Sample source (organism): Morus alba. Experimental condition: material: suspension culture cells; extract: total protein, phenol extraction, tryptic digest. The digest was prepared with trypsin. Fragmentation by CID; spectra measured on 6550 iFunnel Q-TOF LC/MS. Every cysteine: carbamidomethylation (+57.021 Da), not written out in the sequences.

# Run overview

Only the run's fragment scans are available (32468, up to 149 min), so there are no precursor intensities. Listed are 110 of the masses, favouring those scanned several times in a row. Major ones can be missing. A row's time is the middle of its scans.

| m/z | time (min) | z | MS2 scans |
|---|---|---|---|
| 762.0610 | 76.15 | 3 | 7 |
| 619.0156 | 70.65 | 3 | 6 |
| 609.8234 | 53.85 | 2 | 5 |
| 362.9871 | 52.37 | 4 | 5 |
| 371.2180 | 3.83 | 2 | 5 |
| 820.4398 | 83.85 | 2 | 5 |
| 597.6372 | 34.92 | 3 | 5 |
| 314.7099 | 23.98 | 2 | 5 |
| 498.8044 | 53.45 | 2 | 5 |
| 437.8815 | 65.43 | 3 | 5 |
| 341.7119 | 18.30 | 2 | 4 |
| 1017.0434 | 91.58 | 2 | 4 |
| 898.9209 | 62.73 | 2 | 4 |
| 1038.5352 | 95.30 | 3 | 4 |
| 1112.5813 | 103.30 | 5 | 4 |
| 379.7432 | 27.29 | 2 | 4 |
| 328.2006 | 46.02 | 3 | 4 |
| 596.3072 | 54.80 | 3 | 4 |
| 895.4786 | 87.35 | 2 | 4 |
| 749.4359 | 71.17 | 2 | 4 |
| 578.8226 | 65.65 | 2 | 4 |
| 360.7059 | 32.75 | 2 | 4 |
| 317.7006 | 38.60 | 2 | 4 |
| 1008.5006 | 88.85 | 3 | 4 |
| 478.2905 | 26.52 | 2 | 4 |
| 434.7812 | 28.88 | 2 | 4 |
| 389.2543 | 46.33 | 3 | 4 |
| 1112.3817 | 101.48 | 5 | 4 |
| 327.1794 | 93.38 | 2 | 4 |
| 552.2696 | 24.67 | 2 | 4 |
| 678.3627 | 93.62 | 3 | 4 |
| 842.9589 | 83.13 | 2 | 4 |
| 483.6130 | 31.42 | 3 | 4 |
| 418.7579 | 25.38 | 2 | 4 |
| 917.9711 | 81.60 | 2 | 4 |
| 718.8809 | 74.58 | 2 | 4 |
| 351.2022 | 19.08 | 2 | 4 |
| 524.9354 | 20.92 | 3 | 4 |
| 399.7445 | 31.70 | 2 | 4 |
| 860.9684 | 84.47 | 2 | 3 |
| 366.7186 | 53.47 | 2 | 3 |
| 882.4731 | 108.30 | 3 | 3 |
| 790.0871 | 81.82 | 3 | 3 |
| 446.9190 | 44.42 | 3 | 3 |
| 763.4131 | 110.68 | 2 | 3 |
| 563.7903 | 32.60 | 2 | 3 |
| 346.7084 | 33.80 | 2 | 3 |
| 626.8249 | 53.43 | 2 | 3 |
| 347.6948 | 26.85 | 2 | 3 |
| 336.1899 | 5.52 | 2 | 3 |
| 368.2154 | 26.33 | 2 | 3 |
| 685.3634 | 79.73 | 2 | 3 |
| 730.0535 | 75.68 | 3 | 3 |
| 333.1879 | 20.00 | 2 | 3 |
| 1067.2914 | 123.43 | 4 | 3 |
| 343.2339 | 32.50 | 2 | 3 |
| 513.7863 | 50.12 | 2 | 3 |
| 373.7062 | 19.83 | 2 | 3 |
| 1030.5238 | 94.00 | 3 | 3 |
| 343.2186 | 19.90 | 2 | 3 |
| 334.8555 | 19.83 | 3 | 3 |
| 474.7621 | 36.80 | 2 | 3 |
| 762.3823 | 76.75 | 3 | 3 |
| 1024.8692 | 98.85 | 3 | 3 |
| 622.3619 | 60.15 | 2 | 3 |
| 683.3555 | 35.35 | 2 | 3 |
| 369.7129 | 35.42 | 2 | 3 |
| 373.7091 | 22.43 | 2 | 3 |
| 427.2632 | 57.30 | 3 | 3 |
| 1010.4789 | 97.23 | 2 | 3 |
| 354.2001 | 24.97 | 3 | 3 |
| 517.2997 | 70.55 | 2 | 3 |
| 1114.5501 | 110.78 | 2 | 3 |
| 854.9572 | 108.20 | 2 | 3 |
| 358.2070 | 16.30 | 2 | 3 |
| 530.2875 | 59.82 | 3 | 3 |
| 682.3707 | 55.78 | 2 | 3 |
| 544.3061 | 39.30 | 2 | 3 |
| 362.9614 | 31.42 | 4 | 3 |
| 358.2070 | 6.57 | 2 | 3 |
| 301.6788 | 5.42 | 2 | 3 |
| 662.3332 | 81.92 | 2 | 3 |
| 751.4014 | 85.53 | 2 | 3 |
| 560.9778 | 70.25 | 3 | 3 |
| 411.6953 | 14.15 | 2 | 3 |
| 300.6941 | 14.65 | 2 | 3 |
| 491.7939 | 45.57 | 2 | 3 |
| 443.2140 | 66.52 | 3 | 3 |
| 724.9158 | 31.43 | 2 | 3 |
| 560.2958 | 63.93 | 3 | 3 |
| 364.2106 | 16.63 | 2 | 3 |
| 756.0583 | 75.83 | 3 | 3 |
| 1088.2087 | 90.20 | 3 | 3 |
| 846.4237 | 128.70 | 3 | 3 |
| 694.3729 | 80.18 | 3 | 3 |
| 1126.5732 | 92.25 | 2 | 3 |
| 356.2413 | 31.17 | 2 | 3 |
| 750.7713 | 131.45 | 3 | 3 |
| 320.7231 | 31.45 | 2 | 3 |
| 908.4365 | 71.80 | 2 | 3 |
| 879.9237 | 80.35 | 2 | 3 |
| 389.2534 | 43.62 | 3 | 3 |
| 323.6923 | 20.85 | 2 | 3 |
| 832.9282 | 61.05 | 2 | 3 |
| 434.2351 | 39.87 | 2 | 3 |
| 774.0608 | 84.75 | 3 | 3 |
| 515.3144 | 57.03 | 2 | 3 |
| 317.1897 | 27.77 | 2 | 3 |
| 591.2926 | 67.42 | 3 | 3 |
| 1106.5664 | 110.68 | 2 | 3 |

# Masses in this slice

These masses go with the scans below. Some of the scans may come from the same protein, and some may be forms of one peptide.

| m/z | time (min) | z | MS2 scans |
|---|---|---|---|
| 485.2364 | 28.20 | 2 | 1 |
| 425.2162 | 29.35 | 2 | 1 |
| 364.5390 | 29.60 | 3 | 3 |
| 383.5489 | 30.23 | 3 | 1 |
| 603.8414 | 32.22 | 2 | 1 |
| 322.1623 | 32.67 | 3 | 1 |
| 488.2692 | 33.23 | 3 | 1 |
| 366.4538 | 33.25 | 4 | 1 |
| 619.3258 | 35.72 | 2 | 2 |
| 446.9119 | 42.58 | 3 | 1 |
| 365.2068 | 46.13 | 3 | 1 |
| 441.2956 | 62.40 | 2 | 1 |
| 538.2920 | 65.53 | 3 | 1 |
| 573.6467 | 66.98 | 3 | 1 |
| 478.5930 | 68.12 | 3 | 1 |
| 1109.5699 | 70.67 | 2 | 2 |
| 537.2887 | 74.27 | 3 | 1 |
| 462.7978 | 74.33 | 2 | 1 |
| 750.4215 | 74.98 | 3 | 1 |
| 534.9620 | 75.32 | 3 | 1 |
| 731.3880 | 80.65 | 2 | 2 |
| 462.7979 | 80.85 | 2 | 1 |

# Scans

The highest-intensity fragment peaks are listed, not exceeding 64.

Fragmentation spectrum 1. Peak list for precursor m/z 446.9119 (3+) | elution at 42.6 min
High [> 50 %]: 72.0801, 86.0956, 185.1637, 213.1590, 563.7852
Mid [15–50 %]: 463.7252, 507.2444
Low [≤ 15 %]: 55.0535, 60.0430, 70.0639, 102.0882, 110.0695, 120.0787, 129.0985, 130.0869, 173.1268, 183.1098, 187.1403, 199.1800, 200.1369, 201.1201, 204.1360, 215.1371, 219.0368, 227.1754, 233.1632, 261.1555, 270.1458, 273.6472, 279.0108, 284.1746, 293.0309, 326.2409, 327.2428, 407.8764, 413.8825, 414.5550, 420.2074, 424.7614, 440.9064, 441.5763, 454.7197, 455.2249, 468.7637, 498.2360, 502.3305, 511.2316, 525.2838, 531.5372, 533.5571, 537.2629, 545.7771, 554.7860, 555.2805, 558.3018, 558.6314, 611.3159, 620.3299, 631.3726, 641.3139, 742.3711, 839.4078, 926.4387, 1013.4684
Peptide call: VLISSPTWGNHK, almost certain
Source protein: Aspartate aminotransferase (L484_014455, W9QJN2, Morus notabilis)
Peak annotations:
  60.0430 immonium S
  70.0639 immonium P
  72.0801 immonium V
  86.0956 immonium L/I
  110.0695 immonium H
  130.0869 y1-NH3
  185.1637 a2
  199.1800 internal LI-CO
  213.1590 b2
  227.1754 internal LI
  284.1746 y2
  326.2409 b3
  420.2074 y7(2+)
  440.9064 prec-H2O(3+)
  454.7197 y8-H2O(2+)
  463.7252 y8(2+)
  498.2360 y9-H2O(2+)
  507.2444 y9(2+)
  554.7860 y10-H2O(2+)
  555.2805 y10-NH3(2+)
  563.7852 y10(2+)
  611.3159 y11-H2O(2+)
  620.3299 y11(2+)
  641.3139 y5
  742.3711 y6
  839.4078 y7
  926.4387 y8
  1013.4684 y9

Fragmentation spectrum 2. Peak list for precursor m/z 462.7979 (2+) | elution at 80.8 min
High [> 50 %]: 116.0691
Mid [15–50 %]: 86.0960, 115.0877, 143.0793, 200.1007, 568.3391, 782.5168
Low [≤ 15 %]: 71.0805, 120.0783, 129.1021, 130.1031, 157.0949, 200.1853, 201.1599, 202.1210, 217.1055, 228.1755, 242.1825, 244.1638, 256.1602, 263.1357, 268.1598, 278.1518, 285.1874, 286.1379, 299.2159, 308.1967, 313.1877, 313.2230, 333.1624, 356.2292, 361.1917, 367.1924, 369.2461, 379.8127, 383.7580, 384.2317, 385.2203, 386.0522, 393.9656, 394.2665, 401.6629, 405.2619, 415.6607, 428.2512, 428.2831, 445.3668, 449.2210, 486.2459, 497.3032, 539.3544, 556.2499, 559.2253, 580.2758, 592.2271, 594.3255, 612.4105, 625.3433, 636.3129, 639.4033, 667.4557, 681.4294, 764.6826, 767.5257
Peptide call: (carb)-VGLALALKP, highly likely
Source protein: Mitochondrial outer membrane protein porin of 34 kDa (L484_001516, W9QZM5, Morus notabilis)
Peak annotations:
  86.0960 immonium L/I
  115.0877 a1
  116.0691 y1
  143.0793 b1
  200.1007 b2
  242.1825 internal LK
  244.1638 y2
  285.1874 a3
  313.1877 b3
  313.2230 internal ALK
  356.2292 a4
  369.2461 internal LALA
  384.2317 b4
  405.2619 b8(2+)
  428.2831 y4
  497.3032 b5
  568.3391 b6
  612.4105 y6
  681.4294 b7
  782.5168 y8

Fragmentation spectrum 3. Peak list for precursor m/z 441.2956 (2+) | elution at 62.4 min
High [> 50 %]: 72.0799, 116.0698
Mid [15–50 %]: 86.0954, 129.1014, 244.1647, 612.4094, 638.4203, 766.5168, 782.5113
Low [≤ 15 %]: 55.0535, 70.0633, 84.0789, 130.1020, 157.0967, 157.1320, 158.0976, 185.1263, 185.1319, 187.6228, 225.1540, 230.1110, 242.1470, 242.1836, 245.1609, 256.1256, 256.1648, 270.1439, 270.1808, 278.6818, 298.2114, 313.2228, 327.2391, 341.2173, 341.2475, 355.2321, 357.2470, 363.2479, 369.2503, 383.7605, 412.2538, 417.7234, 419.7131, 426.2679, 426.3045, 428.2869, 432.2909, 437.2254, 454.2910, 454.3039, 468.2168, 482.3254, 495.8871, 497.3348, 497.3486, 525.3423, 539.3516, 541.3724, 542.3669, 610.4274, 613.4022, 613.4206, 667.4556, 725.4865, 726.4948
Against scan 2, the neutral mass is about 43.00 Da lighter. Recurring here: scan 2's y1, y2, y4, y6 and y8. Shifted by that mass: scan 2's b2 to 157.0967, b3 to 270.1808, b4 to 341.2173, b5 to 454.3039, b6 to 525.3423.
Peptide call: VGLALALKP, almost certain
Source protein: Mitochondrial outer membrane protein porin of 34 kDa (L484_001516, W9QZM5, Morus notabilis)
Peak annotations:
  70.0633 immonium P
  72.0799 immonium V
  86.0954 immonium L/I
  116.0698 y1
  129.1014 a2
  157.0967 b2
  157.1320 internal LA-CO
  185.1263 internal LA
  242.1470 internal GLA
  242.1836 a3
  244.1647 y2
  256.1648 internal ALA
  270.1808 b3
  298.2114 internal LAL
  313.2228 a4
  341.2173 b4
  355.2321 internal GLAL
  357.2470 y3
  363.2479 y7(2+)
  369.2503 internal LALA
  383.7605 b8(2+)
  426.3045 a5
  428.2869 y4
  432.2909 prec-H2O(2+)
  454.3039 b5
  525.3423 b6
  541.3724 y5
  610.4274 a7
  612.4094 y6
  638.4203 b7
  725.4865 y7
  766.5168 b8
  782.5113 y8

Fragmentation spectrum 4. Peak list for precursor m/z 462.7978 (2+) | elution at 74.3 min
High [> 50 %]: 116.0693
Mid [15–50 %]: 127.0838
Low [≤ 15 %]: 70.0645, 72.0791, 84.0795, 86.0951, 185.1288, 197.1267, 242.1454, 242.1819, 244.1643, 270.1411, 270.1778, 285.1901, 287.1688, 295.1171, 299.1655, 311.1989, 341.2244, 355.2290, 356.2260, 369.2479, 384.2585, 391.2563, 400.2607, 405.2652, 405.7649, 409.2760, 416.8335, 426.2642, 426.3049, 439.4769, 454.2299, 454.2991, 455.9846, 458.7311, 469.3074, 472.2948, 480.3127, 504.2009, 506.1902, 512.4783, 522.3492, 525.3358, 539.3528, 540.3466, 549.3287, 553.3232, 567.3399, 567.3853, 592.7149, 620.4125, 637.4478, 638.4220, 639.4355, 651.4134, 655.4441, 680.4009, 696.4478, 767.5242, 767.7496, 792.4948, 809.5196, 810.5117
Relative to scan 3, this peptide measures about 43.00 Da heavier. Shared peaks include that scan's b3, b4, b5, b6, b7 and y1. Moved by the same mass, divided by the ion's charge: that scan's b8 to 809.5196, b8(2+) to 405.2652, y2 to 287.1688, y3 to 400.2607.
Peptide call: VGLALALK(carb)P, highly likely
Source protein: Mitochondrial outer membrane protein porin of 34 kDa (L484_001516, W9QZM5, Morus notabilis)
Peak annotations:
  70.0645 immonium P
  72.0791 immonium V
  86.0951 immonium L/I
  116.0693 y1
  185.1288 internal LA
  242.1819 a3
  270.1411 y2-NH3
  270.1778 b3
  285.1901 internal LK(carb)
  287.1688 y2
  341.2244 b4
  355.2290 internal GLAL
  356.2260 internal ALK(carb)
  369.2479 internal LALA
  400.2607 y3
  405.2652 b8(2+)
  426.3049 a5
  454.2991 b5
  469.3074 internal LALK(carb)
  525.3358 b6
  567.3399 y5-NH3
  620.4125 b7-H2O
  638.4220 b7
  792.4948 b8-NH3
  809.5196 b8

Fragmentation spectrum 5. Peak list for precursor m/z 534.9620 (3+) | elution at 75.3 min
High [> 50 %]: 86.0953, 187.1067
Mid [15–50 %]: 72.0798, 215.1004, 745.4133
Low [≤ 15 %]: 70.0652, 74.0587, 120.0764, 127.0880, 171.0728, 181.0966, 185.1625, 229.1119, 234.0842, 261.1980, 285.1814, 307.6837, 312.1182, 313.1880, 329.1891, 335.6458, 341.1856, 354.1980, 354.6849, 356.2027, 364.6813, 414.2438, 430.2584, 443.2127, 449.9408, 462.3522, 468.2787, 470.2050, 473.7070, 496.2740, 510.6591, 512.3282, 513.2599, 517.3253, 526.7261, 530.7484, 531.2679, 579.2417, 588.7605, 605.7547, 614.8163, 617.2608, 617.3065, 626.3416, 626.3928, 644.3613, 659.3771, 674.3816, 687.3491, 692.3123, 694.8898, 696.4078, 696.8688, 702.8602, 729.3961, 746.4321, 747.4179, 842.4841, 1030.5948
Peptide call: DVASSITAIANEKLK(carb), less likely
Source protein: Eukaryotic translation initiation factor 3 subunit J (L484_007913, W9R339, Morus notabilis), if the peptide is right
Peak annotations:
  72.0798 immonium V
  74.0587 immonium T
  86.0953 immonium L/I
  187.1067 a2
  215.1004 b2
  659.3771 y12(2+)
  674.3816 y5
  694.8898 y13(2+)
  745.4133 y6
  1030.5948 y9

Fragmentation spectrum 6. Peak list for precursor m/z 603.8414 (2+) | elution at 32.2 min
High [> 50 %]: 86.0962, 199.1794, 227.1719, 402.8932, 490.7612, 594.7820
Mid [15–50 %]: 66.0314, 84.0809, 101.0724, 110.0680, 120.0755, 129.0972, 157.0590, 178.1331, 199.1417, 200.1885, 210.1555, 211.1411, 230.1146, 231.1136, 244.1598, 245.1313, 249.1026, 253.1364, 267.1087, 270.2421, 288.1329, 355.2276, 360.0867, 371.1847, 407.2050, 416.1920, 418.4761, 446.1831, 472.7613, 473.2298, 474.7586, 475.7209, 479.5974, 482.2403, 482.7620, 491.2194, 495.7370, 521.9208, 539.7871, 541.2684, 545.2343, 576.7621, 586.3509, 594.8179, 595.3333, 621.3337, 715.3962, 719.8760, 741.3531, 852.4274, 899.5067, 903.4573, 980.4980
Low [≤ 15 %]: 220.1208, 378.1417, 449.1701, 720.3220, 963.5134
Peptide call: LIQHEWRPK, highly likely
Source protein: Mitochondrial outer membrane protein porin of 34 kDa (L484_001516, W9QZM5, Morus notabilis)
Peak annotations:
  84.0809 immonium K-NH3
  86.0962 immonium L/I
  199.1794 a2
  227.1719 b2
  355.2276 b3
  482.2403 y7-NH3(2+)
  490.7612 y7(2+)
  586.3509 y4
  595.3333 prec-NH3(2+)
  621.3337 b5
  715.3962 y5
  963.5134 b7
  980.4980 y7

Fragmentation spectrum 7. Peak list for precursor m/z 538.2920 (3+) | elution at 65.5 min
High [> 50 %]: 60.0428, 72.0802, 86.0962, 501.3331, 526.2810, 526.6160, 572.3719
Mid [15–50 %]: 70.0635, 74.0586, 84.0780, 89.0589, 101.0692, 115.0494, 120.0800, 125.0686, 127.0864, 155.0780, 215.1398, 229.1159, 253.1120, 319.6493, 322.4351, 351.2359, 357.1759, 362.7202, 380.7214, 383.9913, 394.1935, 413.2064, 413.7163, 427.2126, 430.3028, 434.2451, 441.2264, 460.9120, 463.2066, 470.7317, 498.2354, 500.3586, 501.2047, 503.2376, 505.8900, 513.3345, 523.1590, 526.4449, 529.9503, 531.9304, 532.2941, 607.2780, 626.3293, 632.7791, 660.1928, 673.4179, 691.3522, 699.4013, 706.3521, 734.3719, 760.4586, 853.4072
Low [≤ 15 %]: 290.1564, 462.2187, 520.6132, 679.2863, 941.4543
Peptide call: VPHLGSDFSTAAGLLK, highly likely
Source protein: YTH domain-containing family protein (L484_018461, W9QDD6, Morus notabilis)
Peak annotations:
  60.0428 immonium S
  70.0635 immonium P
  72.0802 immonium V
  74.0586 y1(2+)
  86.0962 immonium L/I
  120.0800 immonium F
  427.2126 b8(2+)
  430.3028 y4
  470.7317 b9(2+)
  501.3331 y5
  532.2941 prec-H2O(3+)
  572.3719 y6
  607.2780 internal PHLGSD
  673.4179 y7
  706.3521 b7
  760.4586 y8
  853.4072 b8

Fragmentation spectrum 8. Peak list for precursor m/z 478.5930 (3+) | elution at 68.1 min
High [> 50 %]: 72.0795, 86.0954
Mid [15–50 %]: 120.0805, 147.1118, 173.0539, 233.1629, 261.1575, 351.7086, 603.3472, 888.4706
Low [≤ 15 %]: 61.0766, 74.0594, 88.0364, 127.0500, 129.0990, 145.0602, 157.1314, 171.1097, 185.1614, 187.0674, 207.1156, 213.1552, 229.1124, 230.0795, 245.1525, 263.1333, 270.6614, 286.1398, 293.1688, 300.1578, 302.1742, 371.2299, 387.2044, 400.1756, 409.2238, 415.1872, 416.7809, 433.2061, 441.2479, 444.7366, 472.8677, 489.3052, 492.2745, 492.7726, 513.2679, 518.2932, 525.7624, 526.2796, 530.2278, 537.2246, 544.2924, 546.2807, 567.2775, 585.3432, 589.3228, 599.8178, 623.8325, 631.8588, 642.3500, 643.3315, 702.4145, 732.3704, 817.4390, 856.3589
Peptide call: GDLFLADVNTQLK, almost certain
Source protein: Mitochondrial outer membrane protein porin of 34 kDa (L484_001516, W9QZM5, Morus notabilis)
Peak annotations:
  72.0795 immonium V
  74.0594 y1(2+)
  86.0954 immonium L/I
  120.0805 immonium F
  145.0602 a2
  147.1118 y1
  173.0539 b2
  233.1629 internal LF-CO
  245.1525 y4(2+)
  261.1575 internal LF
  286.1398 b3
  293.1688 y5-H2O(2+)
  302.1742 y5(2+)
  351.7086 y6(2+)
  371.2299 y3-NH3
  409.2238 y7(2+)
  415.1872 b4-H2O
  433.2061 b4
  444.7366 y8(2+)
  489.3052 y4
  492.2745 y9-H2O(2+)
  492.7726 y9-NH3(2+)
  518.2932 a5
  546.2807 b5
  585.3432 y5-H2O
  603.3472 y5
  702.4145 y6
  732.3704 b7
  817.4390 y7
  888.4706 y8

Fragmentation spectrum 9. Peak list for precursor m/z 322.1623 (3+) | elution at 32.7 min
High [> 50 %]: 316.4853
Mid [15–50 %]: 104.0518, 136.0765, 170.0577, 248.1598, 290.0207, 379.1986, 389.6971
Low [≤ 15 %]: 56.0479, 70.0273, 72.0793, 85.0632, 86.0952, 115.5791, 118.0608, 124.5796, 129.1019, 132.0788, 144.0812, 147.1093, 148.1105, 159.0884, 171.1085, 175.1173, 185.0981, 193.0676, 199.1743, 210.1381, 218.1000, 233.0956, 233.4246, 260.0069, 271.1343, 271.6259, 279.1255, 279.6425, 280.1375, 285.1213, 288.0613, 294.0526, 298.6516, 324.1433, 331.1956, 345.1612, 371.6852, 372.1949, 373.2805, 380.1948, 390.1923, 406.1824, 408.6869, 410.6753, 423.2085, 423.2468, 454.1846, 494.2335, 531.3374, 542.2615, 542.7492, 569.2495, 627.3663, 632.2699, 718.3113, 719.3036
Peptide call: WHVYMTK, highly likely
Source protein: Aspartate aminotransferase (L484_014455, W9QJN2, Morus notabilis)
Peak annotations:
  72.0793 immonium V
  104.0518 immonium M
  115.5791 y2-H2O(2+)
  129.1019 y1-H2O
  136.0765 immonium Y
  147.1093 y1
  148.1105 y1 isotope
  159.0884 immonium W
  233.0956 internal MT
  248.1598 y2
  316.4853 prec-NH3(3+)
  324.1433 b2
  379.1986 y3
  389.6971 y6(2+)
  423.2085 b3
  542.2615 y4

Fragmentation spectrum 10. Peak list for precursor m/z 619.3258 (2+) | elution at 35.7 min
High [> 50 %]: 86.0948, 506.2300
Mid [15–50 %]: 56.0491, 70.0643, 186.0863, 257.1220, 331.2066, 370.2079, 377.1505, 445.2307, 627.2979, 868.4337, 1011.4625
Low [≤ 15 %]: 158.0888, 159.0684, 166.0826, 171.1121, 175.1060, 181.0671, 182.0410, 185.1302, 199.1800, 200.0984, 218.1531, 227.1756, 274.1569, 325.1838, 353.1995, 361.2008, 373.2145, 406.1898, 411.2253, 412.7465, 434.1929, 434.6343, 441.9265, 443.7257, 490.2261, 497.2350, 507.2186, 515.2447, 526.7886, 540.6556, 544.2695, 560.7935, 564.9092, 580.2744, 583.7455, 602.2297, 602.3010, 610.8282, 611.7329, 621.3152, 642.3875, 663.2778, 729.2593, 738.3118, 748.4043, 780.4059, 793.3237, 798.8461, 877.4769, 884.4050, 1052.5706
Peptide call: ANALIQHEWR, almost certain
Source protein: Mitochondrial outer membrane protein porin of 34 kDa (L484_001516, W9QZM5, Morus notabilis)
Peak annotations:
  86.0948 immonium L/I
  186.0863 b2
  257.1220 b3
  361.2008 y2
  370.2079 b4
  526.7886 y8(2+)
  627.2979 y4
  748.4043 b7
  868.4337 y6
  1052.5706 y8

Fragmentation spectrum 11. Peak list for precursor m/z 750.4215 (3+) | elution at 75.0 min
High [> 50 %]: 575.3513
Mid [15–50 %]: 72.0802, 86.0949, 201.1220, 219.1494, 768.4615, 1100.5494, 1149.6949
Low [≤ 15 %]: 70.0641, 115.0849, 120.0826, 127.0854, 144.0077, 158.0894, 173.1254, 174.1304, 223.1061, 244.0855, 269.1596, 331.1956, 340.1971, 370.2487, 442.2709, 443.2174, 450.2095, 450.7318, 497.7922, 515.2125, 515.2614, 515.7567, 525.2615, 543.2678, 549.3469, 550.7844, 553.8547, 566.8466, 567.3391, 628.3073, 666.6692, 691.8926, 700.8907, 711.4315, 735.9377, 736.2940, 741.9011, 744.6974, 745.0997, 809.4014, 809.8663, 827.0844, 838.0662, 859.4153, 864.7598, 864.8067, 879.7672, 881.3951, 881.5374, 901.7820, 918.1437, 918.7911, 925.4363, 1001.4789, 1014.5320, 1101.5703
Peptide call: none found

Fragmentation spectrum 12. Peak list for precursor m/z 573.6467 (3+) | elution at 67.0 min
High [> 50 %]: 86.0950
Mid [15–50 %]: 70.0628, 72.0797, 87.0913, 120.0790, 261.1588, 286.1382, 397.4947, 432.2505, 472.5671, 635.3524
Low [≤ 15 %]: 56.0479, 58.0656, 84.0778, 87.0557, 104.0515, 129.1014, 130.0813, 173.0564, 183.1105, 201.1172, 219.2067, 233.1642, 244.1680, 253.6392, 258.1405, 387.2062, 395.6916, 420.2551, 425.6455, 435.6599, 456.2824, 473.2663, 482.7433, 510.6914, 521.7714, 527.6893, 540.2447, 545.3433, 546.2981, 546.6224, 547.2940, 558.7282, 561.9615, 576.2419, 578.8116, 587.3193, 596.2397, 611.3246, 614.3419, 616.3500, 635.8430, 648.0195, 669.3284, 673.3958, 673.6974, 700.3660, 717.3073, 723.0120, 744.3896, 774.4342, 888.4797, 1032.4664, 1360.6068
Compared with scan 8, the neutral mass is about 285.16 Da heavier. Shared peaks include that scan's b2 and b3. Moved by the same mass, divided by the ion's charge: scan 8's y8(2+) to 587.3193 (y10(2+) here).
Peptide call: GDLFLADVNTQLK(carb)NK, highly likely
Source protein: Mitochondrial outer membrane protein porin of 34 kDa (L484_001516, W9QZM5, Morus notabilis)
Peak annotations:
  72.0797 immonium V
  86.0950 immonium L/I
  87.0557 immonium N
  120.0790 immonium F
  129.1014 y1-H2O
  173.0564 b2
  258.1405 a3
  261.1588 y2
  286.1382 b3
  432.2505 y3
  545.3433 y4
  546.2981 b5
  578.8116 y10-NH3(2+)
  587.3193 y10(2+)
  635.3524 y11-NH3(2+)
  673.3958 y5
  774.4342 y6
  888.4797 y7

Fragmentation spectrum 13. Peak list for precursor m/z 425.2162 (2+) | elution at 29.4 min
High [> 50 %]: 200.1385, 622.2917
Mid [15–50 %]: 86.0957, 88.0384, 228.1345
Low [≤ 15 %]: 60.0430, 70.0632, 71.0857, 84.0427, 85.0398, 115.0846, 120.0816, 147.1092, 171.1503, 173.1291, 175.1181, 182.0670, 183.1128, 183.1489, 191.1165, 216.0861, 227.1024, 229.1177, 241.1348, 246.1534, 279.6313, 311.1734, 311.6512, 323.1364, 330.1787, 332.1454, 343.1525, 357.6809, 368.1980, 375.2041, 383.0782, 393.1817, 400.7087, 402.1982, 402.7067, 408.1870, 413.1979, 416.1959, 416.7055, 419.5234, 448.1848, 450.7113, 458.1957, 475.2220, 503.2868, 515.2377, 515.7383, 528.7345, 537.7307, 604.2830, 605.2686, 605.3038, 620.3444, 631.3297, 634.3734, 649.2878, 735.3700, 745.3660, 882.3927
Peptide call: NIFNDAR, highly likely
Source protein: Aspartate aminotransferase (L484_014455, W9QJN2, Morus notabilis)
Peak annotations:
  86.0957 immonium L/I
  88.0384 immonium D
  120.0816 immonium F
  175.1181 y1
  200.1385 a2
  228.1345 b2
  246.1534 y2
  311.6512 y5(2+)
  368.1980 y6(2+)
  375.2041 b3
  416.7055 prec-NH3(2+)
  448.1848 internal FNDA
  458.1957 y4-NH3
  475.2220 y4
  604.2830 b5
  605.2686 y5-NH3
  622.2917 y5
  735.3700 y6

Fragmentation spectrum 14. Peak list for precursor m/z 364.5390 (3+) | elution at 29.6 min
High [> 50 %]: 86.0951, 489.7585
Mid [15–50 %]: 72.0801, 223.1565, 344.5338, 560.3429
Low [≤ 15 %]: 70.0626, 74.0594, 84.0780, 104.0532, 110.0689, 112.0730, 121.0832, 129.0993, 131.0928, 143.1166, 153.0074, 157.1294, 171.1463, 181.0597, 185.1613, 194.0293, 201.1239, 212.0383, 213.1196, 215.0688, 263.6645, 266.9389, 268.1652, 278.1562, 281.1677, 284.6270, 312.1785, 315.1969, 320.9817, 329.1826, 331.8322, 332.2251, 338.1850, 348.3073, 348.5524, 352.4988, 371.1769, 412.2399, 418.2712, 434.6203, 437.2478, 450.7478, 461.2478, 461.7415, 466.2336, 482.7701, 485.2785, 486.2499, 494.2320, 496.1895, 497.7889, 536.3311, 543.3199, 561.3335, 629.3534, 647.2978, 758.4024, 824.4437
Peptide call: PGLYTDIGKK, highly likely
Source protein: Mitochondrial outer membrane protein porin of 34 kDa (L484_001516, W9QZM5, Morus notabilis)
Peak annotations:
  70.0626 immonium P
  74.0594 y1(2+)
  86.0951 immonium L/I
  223.1565 y4(2+)
  268.1652 b3
  315.1969 y3-NH3
  332.2251 y3
  497.7889 y9(2+)
  543.3199 y5-NH3
  560.3429 y5
  647.2978 b6
  824.4437 y7

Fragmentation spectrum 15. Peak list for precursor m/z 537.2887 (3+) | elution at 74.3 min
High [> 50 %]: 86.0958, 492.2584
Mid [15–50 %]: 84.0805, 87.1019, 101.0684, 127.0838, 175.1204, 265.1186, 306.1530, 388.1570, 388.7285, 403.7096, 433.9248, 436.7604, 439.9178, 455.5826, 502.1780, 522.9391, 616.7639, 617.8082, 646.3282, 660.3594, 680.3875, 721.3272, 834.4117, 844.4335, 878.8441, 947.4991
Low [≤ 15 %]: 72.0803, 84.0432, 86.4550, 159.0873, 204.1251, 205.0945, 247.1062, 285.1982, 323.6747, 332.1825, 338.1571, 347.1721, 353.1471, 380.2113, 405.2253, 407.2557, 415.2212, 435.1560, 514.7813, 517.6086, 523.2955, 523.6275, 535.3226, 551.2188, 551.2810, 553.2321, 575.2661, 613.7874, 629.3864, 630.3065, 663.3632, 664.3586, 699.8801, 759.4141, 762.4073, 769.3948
Peptide call: SYHYIGLLK(carb)SVMR, highly likely
Source protein: Eukaryotic translation initiation factor 3 subunit J (L484_007913, W9R339, Morus notabilis)
Peak annotations:
  72.0803 immonium V
  86.0958 immonium L/I
  175.1204 y1
  323.6747 y5-NH3(2+)
  332.1825 y5(2+)
  380.2113 y6-NH3(2+)
  388.1570 b3
  388.7285 y6(2+)
  405.2253 y3
  436.7604 y7-NH3(2+)
  492.2584 y4
  551.2188 b4
  551.2810 b9-NH3(2+)
  646.3282 y5-NH3
  663.3632 y5
  680.3875 y11(2+)
  721.3272 b6
  759.4141 y6-NH3
  834.4117 b7
  947.4991 b8

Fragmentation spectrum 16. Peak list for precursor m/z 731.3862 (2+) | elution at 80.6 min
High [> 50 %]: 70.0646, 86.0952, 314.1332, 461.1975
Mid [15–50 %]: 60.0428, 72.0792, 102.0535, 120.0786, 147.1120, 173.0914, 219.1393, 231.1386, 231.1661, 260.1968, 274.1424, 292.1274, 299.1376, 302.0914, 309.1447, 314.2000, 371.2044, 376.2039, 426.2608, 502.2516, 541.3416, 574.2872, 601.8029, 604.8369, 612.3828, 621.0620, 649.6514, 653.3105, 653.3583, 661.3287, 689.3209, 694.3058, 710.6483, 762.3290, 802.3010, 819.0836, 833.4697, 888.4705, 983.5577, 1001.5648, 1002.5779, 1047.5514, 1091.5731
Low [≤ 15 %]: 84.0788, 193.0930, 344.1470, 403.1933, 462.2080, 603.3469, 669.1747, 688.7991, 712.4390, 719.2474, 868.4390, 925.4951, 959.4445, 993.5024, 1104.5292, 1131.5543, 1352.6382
Relative to scan 8, the neutral mass is about 28.00 Da heavier. The peaks in common include scan 8's y1, y5 and y8. Moved by the same mass: that scan's b3 to 314.1332, b4 to 461.1975, b5 to 574.2872.
Peptide call: (fo)-GDLFLADVNTQLK, highly likely
Source protein: Mitochondrial outer membrane protein porin of 34 kDa (L484_001516, W9QZM5, Morus notabilis)
Peak annotations:
  72.0792 immonium V
  86.0952 immonium L/I
  120.0786 immonium F
  147.1120 y1
  260.1968 y2
  314.1332 b3
  461.1975 b4
  574.2872 b5
  603.3469 y5
  888.4705 y8
  983.5577 y9-H2O
  1001.5648 y9

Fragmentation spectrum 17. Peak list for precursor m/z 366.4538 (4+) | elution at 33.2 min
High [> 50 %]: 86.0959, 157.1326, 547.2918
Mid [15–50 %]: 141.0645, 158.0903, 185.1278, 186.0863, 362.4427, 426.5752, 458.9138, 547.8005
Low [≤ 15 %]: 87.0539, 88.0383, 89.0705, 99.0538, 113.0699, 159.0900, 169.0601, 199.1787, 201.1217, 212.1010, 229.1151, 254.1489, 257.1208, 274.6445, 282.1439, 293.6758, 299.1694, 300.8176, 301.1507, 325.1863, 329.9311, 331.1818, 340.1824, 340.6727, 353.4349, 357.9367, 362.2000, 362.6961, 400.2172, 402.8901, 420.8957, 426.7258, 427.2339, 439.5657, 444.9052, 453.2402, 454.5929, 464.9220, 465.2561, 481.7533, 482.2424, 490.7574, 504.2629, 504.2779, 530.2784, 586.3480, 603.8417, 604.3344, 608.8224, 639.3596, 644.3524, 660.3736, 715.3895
Compared with scan 10, this peptide measures about 225.15 Da heavier. The peaks in common include that scan's b2 and b3. Moved by the same mass, divided by the ion's charge: scan 10's y2 to 586.3480 (y4 here), y8(2+) to 639.3596 (y10(2+) here).
Peptide call: ANALIQHEWRPK, almost certain
Source protein: Mitochondrial outer membrane protein porin of 34 kDa (L484_001516, W9QZM5, Morus notabilis)
Peak annotations:
  86.0959 immonium L/I
  87.0539 immonium N
  157.1326 internal AL-CO
  158.0903 a2
  159.0900 immonium W
  169.0601 b2-NH3
  185.1278 internal AL
  186.0863 b2
  257.1208 b3
  293.6758 y4(2+)
  299.1694 internal NAL
  362.2000 prec-NH3(4+)
  402.8901 y9(3+)
  426.5752 y10(3+)
  426.7258 y6(2+)
  439.5657 b11(3+)
  481.7533 y7-H2O(2+)
  482.2424 y7-NH3(2+)
  490.7574 y7(2+)
  547.2918 y8(2+)
  586.3480 y4
  603.8417 y9(2+)
  639.3596 y10(2+)
  715.3895 y5

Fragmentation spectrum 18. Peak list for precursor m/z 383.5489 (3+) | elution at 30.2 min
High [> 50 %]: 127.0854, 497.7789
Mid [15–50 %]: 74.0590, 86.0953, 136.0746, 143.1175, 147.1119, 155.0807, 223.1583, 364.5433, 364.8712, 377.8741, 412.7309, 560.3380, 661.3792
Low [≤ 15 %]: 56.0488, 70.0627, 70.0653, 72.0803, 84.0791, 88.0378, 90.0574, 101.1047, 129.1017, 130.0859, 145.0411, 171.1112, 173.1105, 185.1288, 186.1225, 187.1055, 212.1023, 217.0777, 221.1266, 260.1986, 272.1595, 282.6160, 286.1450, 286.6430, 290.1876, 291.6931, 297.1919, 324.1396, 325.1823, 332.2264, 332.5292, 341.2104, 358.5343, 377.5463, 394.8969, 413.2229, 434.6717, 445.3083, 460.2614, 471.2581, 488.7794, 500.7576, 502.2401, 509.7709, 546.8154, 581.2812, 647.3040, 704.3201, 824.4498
Against scan 14, this peptide measures about 57.03 Da heavier. Shared peaks include scan 14's y1(2+), y3, y4(2+), y5, y7 and y9(2+). Moved by the same mass: that scan's b6 to 704.3201 (b7 here).
Peptide call: GPGLYTDIGKK, almost certain
Source protein: Mitochondrial outer membrane protein porin of 34 kDa (L484_001516, W9QZM5, Morus notabilis)
Peak annotations:
  70.0653 immonium P
  74.0590 y1(2+)
  84.0791 immonium K-NH3
  86.0953 immonium L/I
  88.0378 immonium D
  127.0854 a2
  129.1017 y1-H2O
  130.0859 y1-NH3
  136.0746 immonium Y
  143.1175 internal GL-CO
  147.1119 y1
  155.0807 b2
  171.1112 internal GL
  186.1225 internal GK
  212.1023 b3
  223.1583 y4(2+)
  272.1595 y5-NH3(2+)
  297.1919 a4
  325.1823 b4
  332.2264 y3
  377.5463 prec-H2O(3+)
  377.8741 prec-NH3(3+)
  412.7309 y7(2+)
  445.3083 y4
  460.2614 y8-H2O(2+)
  488.7794 y9-H2O(2+)
  497.7789 y9(2+)
  560.3380 y5
  647.3040 internal PGLYTD
  661.3792 y6
  704.3201 b7
  824.4498 y7

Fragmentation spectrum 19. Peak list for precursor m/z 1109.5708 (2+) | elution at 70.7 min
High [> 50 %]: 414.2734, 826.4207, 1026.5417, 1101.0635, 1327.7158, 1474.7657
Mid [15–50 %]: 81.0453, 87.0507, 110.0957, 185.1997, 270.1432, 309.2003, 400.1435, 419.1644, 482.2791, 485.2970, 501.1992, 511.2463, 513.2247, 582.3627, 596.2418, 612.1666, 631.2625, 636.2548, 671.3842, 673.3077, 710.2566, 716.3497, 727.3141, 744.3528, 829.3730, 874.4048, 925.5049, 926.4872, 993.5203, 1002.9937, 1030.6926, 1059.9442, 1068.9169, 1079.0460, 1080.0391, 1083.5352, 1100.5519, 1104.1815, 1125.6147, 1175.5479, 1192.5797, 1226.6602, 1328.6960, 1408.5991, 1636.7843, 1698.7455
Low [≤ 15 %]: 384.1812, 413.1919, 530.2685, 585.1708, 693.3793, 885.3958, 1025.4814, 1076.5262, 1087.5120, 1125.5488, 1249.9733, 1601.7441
Peptide call: VDTNSNLFTTVTVDEPAPGLK, almost certain
Source protein: Mitochondrial outer membrane protein porin of 34 kDa (L484_001516, W9QZM5, Morus notabilis)
Peak annotations:
  414.2734 y4
  582.3627 y6
  631.2625 b6
  693.3793 y7-H2O
  727.3141 b7-NH3
  744.3528 b7
  826.4207 y8
  874.4048 b8-NH3
  925.5049 y9
  993.5203 y19-H2O(2+)
  1026.5417 y10
  1100.5519 prec-H2O(2+)
  1101.0635 prec-NH3(2+)
  1125.6147 y11
  1175.5479 b11-NH3
  1192.5797 b11
  1226.6602 y12
  1327.7158 y13
  1474.7657 y14
  1636.7843 b15

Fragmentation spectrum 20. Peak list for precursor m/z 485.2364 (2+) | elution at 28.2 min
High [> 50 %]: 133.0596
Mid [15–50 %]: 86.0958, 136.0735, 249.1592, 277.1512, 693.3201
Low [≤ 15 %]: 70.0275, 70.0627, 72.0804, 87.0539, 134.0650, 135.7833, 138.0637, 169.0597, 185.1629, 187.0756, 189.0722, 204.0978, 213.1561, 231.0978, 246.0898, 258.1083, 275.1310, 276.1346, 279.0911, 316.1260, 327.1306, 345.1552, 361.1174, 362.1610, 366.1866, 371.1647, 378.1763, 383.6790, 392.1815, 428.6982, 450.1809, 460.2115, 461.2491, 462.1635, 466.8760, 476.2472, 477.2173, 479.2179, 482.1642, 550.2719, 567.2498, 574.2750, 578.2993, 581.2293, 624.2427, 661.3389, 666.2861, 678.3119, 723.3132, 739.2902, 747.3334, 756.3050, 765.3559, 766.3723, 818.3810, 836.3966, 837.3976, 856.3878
Peptide call: LYDSLCAK, highly likely
Source protein: Aspartate aminotransferase (L484_014455, W9QJN2, Morus notabilis)
Peak annotations:
  86.0958 immonium L/I
  136.0735 immonium Y
  249.1592 a2
  277.1512 b2
  378.1763 y3
  392.1815 b3
  428.6982 y7(2+)
  479.2179 b4
  578.2993 y5
  693.3201 y6
  856.3878 y7

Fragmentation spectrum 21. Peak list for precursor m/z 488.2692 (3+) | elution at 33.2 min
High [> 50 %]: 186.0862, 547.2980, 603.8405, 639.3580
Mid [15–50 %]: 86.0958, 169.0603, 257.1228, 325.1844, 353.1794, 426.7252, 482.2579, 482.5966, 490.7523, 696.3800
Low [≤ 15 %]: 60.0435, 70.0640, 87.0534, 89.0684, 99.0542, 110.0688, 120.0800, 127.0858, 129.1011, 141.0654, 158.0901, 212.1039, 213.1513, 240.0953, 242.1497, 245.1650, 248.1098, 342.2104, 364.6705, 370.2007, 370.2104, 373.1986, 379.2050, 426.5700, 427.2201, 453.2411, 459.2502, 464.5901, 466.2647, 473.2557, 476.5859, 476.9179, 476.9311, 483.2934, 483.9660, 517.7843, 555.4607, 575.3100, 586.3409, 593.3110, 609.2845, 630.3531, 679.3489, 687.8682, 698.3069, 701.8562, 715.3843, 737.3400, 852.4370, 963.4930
The same neutral mass as scan 17, at another charge and at about the same time. The peaks in common include that scan's y4, y5, y6(2+), y7(2+), y8(2+), y9(2+), y10(2+) and y10(3+).
Peptide call: ANALIQHEWRPK, almost certain
Source protein: Mitochondrial outer membrane protein porin of 34 kDa (L484_001516, W9QZM5, Morus notabilis)
Peak annotations:
  70.0640 immonium P
  86.0958 immonium L/I
  87.0534 immonium N
  110.0688 immonium H
  129.1011 y1-H2O
  158.0901 a2
  169.0603 b2-NH3
  186.0862 b2
  240.0953 b3-NH3
  242.1497 internal IQ
  257.1228 b3
  342.2104 a4
  353.1794 b4-NH3
  370.2104 b4
  379.2050 internal IQH
  426.5700 y10(3+)
  426.7252 y6(2+)
  464.5901 y11(3+)
  466.2647 b5-NH3
  482.2579 prec-H2O(3+)
  482.5966 prec-NH3(3+)
  483.2934 b5
  490.7523 y7(2+)
  547.2980 y8(2+)
  586.3409 y4
  603.8405 y9(2+)
  609.2845 internal HEWR
  630.3531 y10-H2O(2+)
  639.3580 y10(2+)
  687.8682 y11-NH3(2+)
  696.3800 y11(2+)
  715.3843 y5
  852.4370 y6
  963.4930 y7-NH3

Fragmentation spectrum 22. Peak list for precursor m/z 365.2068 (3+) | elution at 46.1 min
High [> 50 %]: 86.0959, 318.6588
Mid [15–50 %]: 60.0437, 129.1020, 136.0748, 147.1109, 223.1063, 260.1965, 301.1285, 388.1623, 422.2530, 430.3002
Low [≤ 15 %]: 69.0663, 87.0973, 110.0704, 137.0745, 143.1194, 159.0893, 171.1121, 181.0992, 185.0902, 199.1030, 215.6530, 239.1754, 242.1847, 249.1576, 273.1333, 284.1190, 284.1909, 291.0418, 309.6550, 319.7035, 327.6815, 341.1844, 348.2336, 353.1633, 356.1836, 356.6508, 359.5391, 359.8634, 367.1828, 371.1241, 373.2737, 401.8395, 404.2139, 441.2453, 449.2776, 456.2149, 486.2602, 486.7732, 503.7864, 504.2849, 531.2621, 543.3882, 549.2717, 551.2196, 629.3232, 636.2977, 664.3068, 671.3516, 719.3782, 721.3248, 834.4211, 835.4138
Compared with scan 15, this peptide measures about 516.25 Da lighter. Shared peaks include scan 15's b3, b4, b6 and b7.
Peptide call: SYHYIGLLK, almost certain
Source protein: Eukaryotic translation initiation factor 3 subunit J (L484_007913, W9R339, Morus notabilis)
Peak annotations:
  60.0437 a1
  86.0959 immonium L/I
  110.0704 immonium H
  129.1020 y1-H2O
  136.0748 immonium Y
  147.1109 y1
  171.1121 internal IG
  215.6530 y4(2+)
  223.1063 a2
  242.1847 y2-H2O
  260.1965 y2
  273.1333 internal YH-CO
  301.1285 internal YH
  373.2737 y3
  388.1623 b3
  422.2530 y7(2+)
  430.3002 y4
  503.7864 y8(2+)
  543.3882 y5
  551.2196 b4
  664.3068 b5
  721.3248 b6
  834.4211 b7

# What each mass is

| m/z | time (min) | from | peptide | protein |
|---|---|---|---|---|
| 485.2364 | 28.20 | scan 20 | LYDSLCAK | Aspartate aminotransferase (W9QJN2) |
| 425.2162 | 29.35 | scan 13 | NIFNDAR | Aspartate aminotransferase (W9QJN2) |
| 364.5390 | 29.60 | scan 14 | PGLYTDIGKK | Mitochondrial outer membrane protein porin of 34 kDa (W9QZM5) |
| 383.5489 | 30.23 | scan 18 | GPGLYTDIGKK | Mitochondrial outer membrane protein porin of 34 kDa (W9QZM5) |
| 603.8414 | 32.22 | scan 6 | LIQHEWRPK | Mitochondrial outer membrane protein porin of 34 kDa (W9QZM5) |
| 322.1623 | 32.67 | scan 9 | WHVYMTK | Aspartate aminotransferase (W9QJN2) |
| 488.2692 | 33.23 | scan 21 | ANALIQHEWRPK | Mitochondrial outer membrane protein porin of 34 kDa (W9QZM5) |
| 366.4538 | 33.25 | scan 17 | ANALIQHEWRPK | Mitochondrial outer membrane protein porin of 34 kDa (W9QZM5) |
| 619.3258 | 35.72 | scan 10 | ANALIQHEWR | Mitochondrial outer membrane protein porin of 34 kDa (W9QZM5) |
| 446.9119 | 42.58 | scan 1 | VLISSPTWGNHK | Aspartate aminotransferase (W9QJN2) |
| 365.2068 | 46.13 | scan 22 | SYHYIGLLK | Eukaryotic translation initiation factor 3 subunit J (W9R339) |
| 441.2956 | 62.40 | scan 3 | VGLALALKP | Mitochondrial outer membrane protein porin of 34 kDa (W9QZM5) |
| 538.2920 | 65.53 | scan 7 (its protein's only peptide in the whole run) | VPHLGSDFSTAAGLLK | YTH domain-containing family protein (W9QDD6) (rests on one peptide) |
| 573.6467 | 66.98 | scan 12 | GDLFLADVNTQLK(carb)NK | Mitochondrial outer membrane protein porin of 34 kDa (W9QZM5) |
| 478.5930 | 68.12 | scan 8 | GDLFLADVNTQLK | Mitochondrial outer membrane protein porin of 34 kDa (W9QZM5) |
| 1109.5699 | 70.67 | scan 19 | VDTNSNLFTTVTVDEPAPGLK | Mitochondrial outer membrane protein porin of 34 kDa (W9QZM5) |
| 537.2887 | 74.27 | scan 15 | SYHYIGLLK(carb)SVMR | Eukaryotic translation initiation factor 3 subunit J (W9R339) |
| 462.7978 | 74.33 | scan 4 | VGLALALK(carb)P | Mitochondrial outer membrane protein porin of 34 kDa (W9QZM5) |
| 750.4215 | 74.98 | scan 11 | unknown | - |
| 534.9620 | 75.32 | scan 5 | DVASSITAIANEKLK(carb) (only a guess) | Eukaryotic translation initiation factor 3 subunit J (W9R339), if the peptide is right |
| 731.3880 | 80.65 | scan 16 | (fo)-GDLFLADVNTQLK | Mitochondrial outer membrane protein porin of 34 kDa (W9QZM5) |
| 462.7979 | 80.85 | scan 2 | (carb)-VGLALALKP | Mitochondrial outer membrane protein porin of 34 kDa (W9QZM5) |

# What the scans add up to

- Scans 1, 9, 13 and 20: 4 peptides of Aspartate aminotransferase (L484_014455, W9QJN2, Morus notabilis). These scans cover residues 203-221, 406-413 and 447-453 of its 482 residues.
- Scans 2, 3, 4, 6, 8, 10, 12, 14, 16, 17, 18, 19 and 21: 9 peptides of Mitochondrial outer membrane protein porin of 34 kDa (L484_001516, W9QZM5, Morus notabilis). These scans cover residues 4-14, 49-63, 71-91, 237-248 and 268-276 of its 276 residues.
- Scans 15 and 22: 2 peptides of Eukaryotic translation initiation factor 3 subunit J (L484_007913, W9R339, Morus notabilis). These scans cover residues 139-151 of its 219 residues. Scan 5 may belong here too.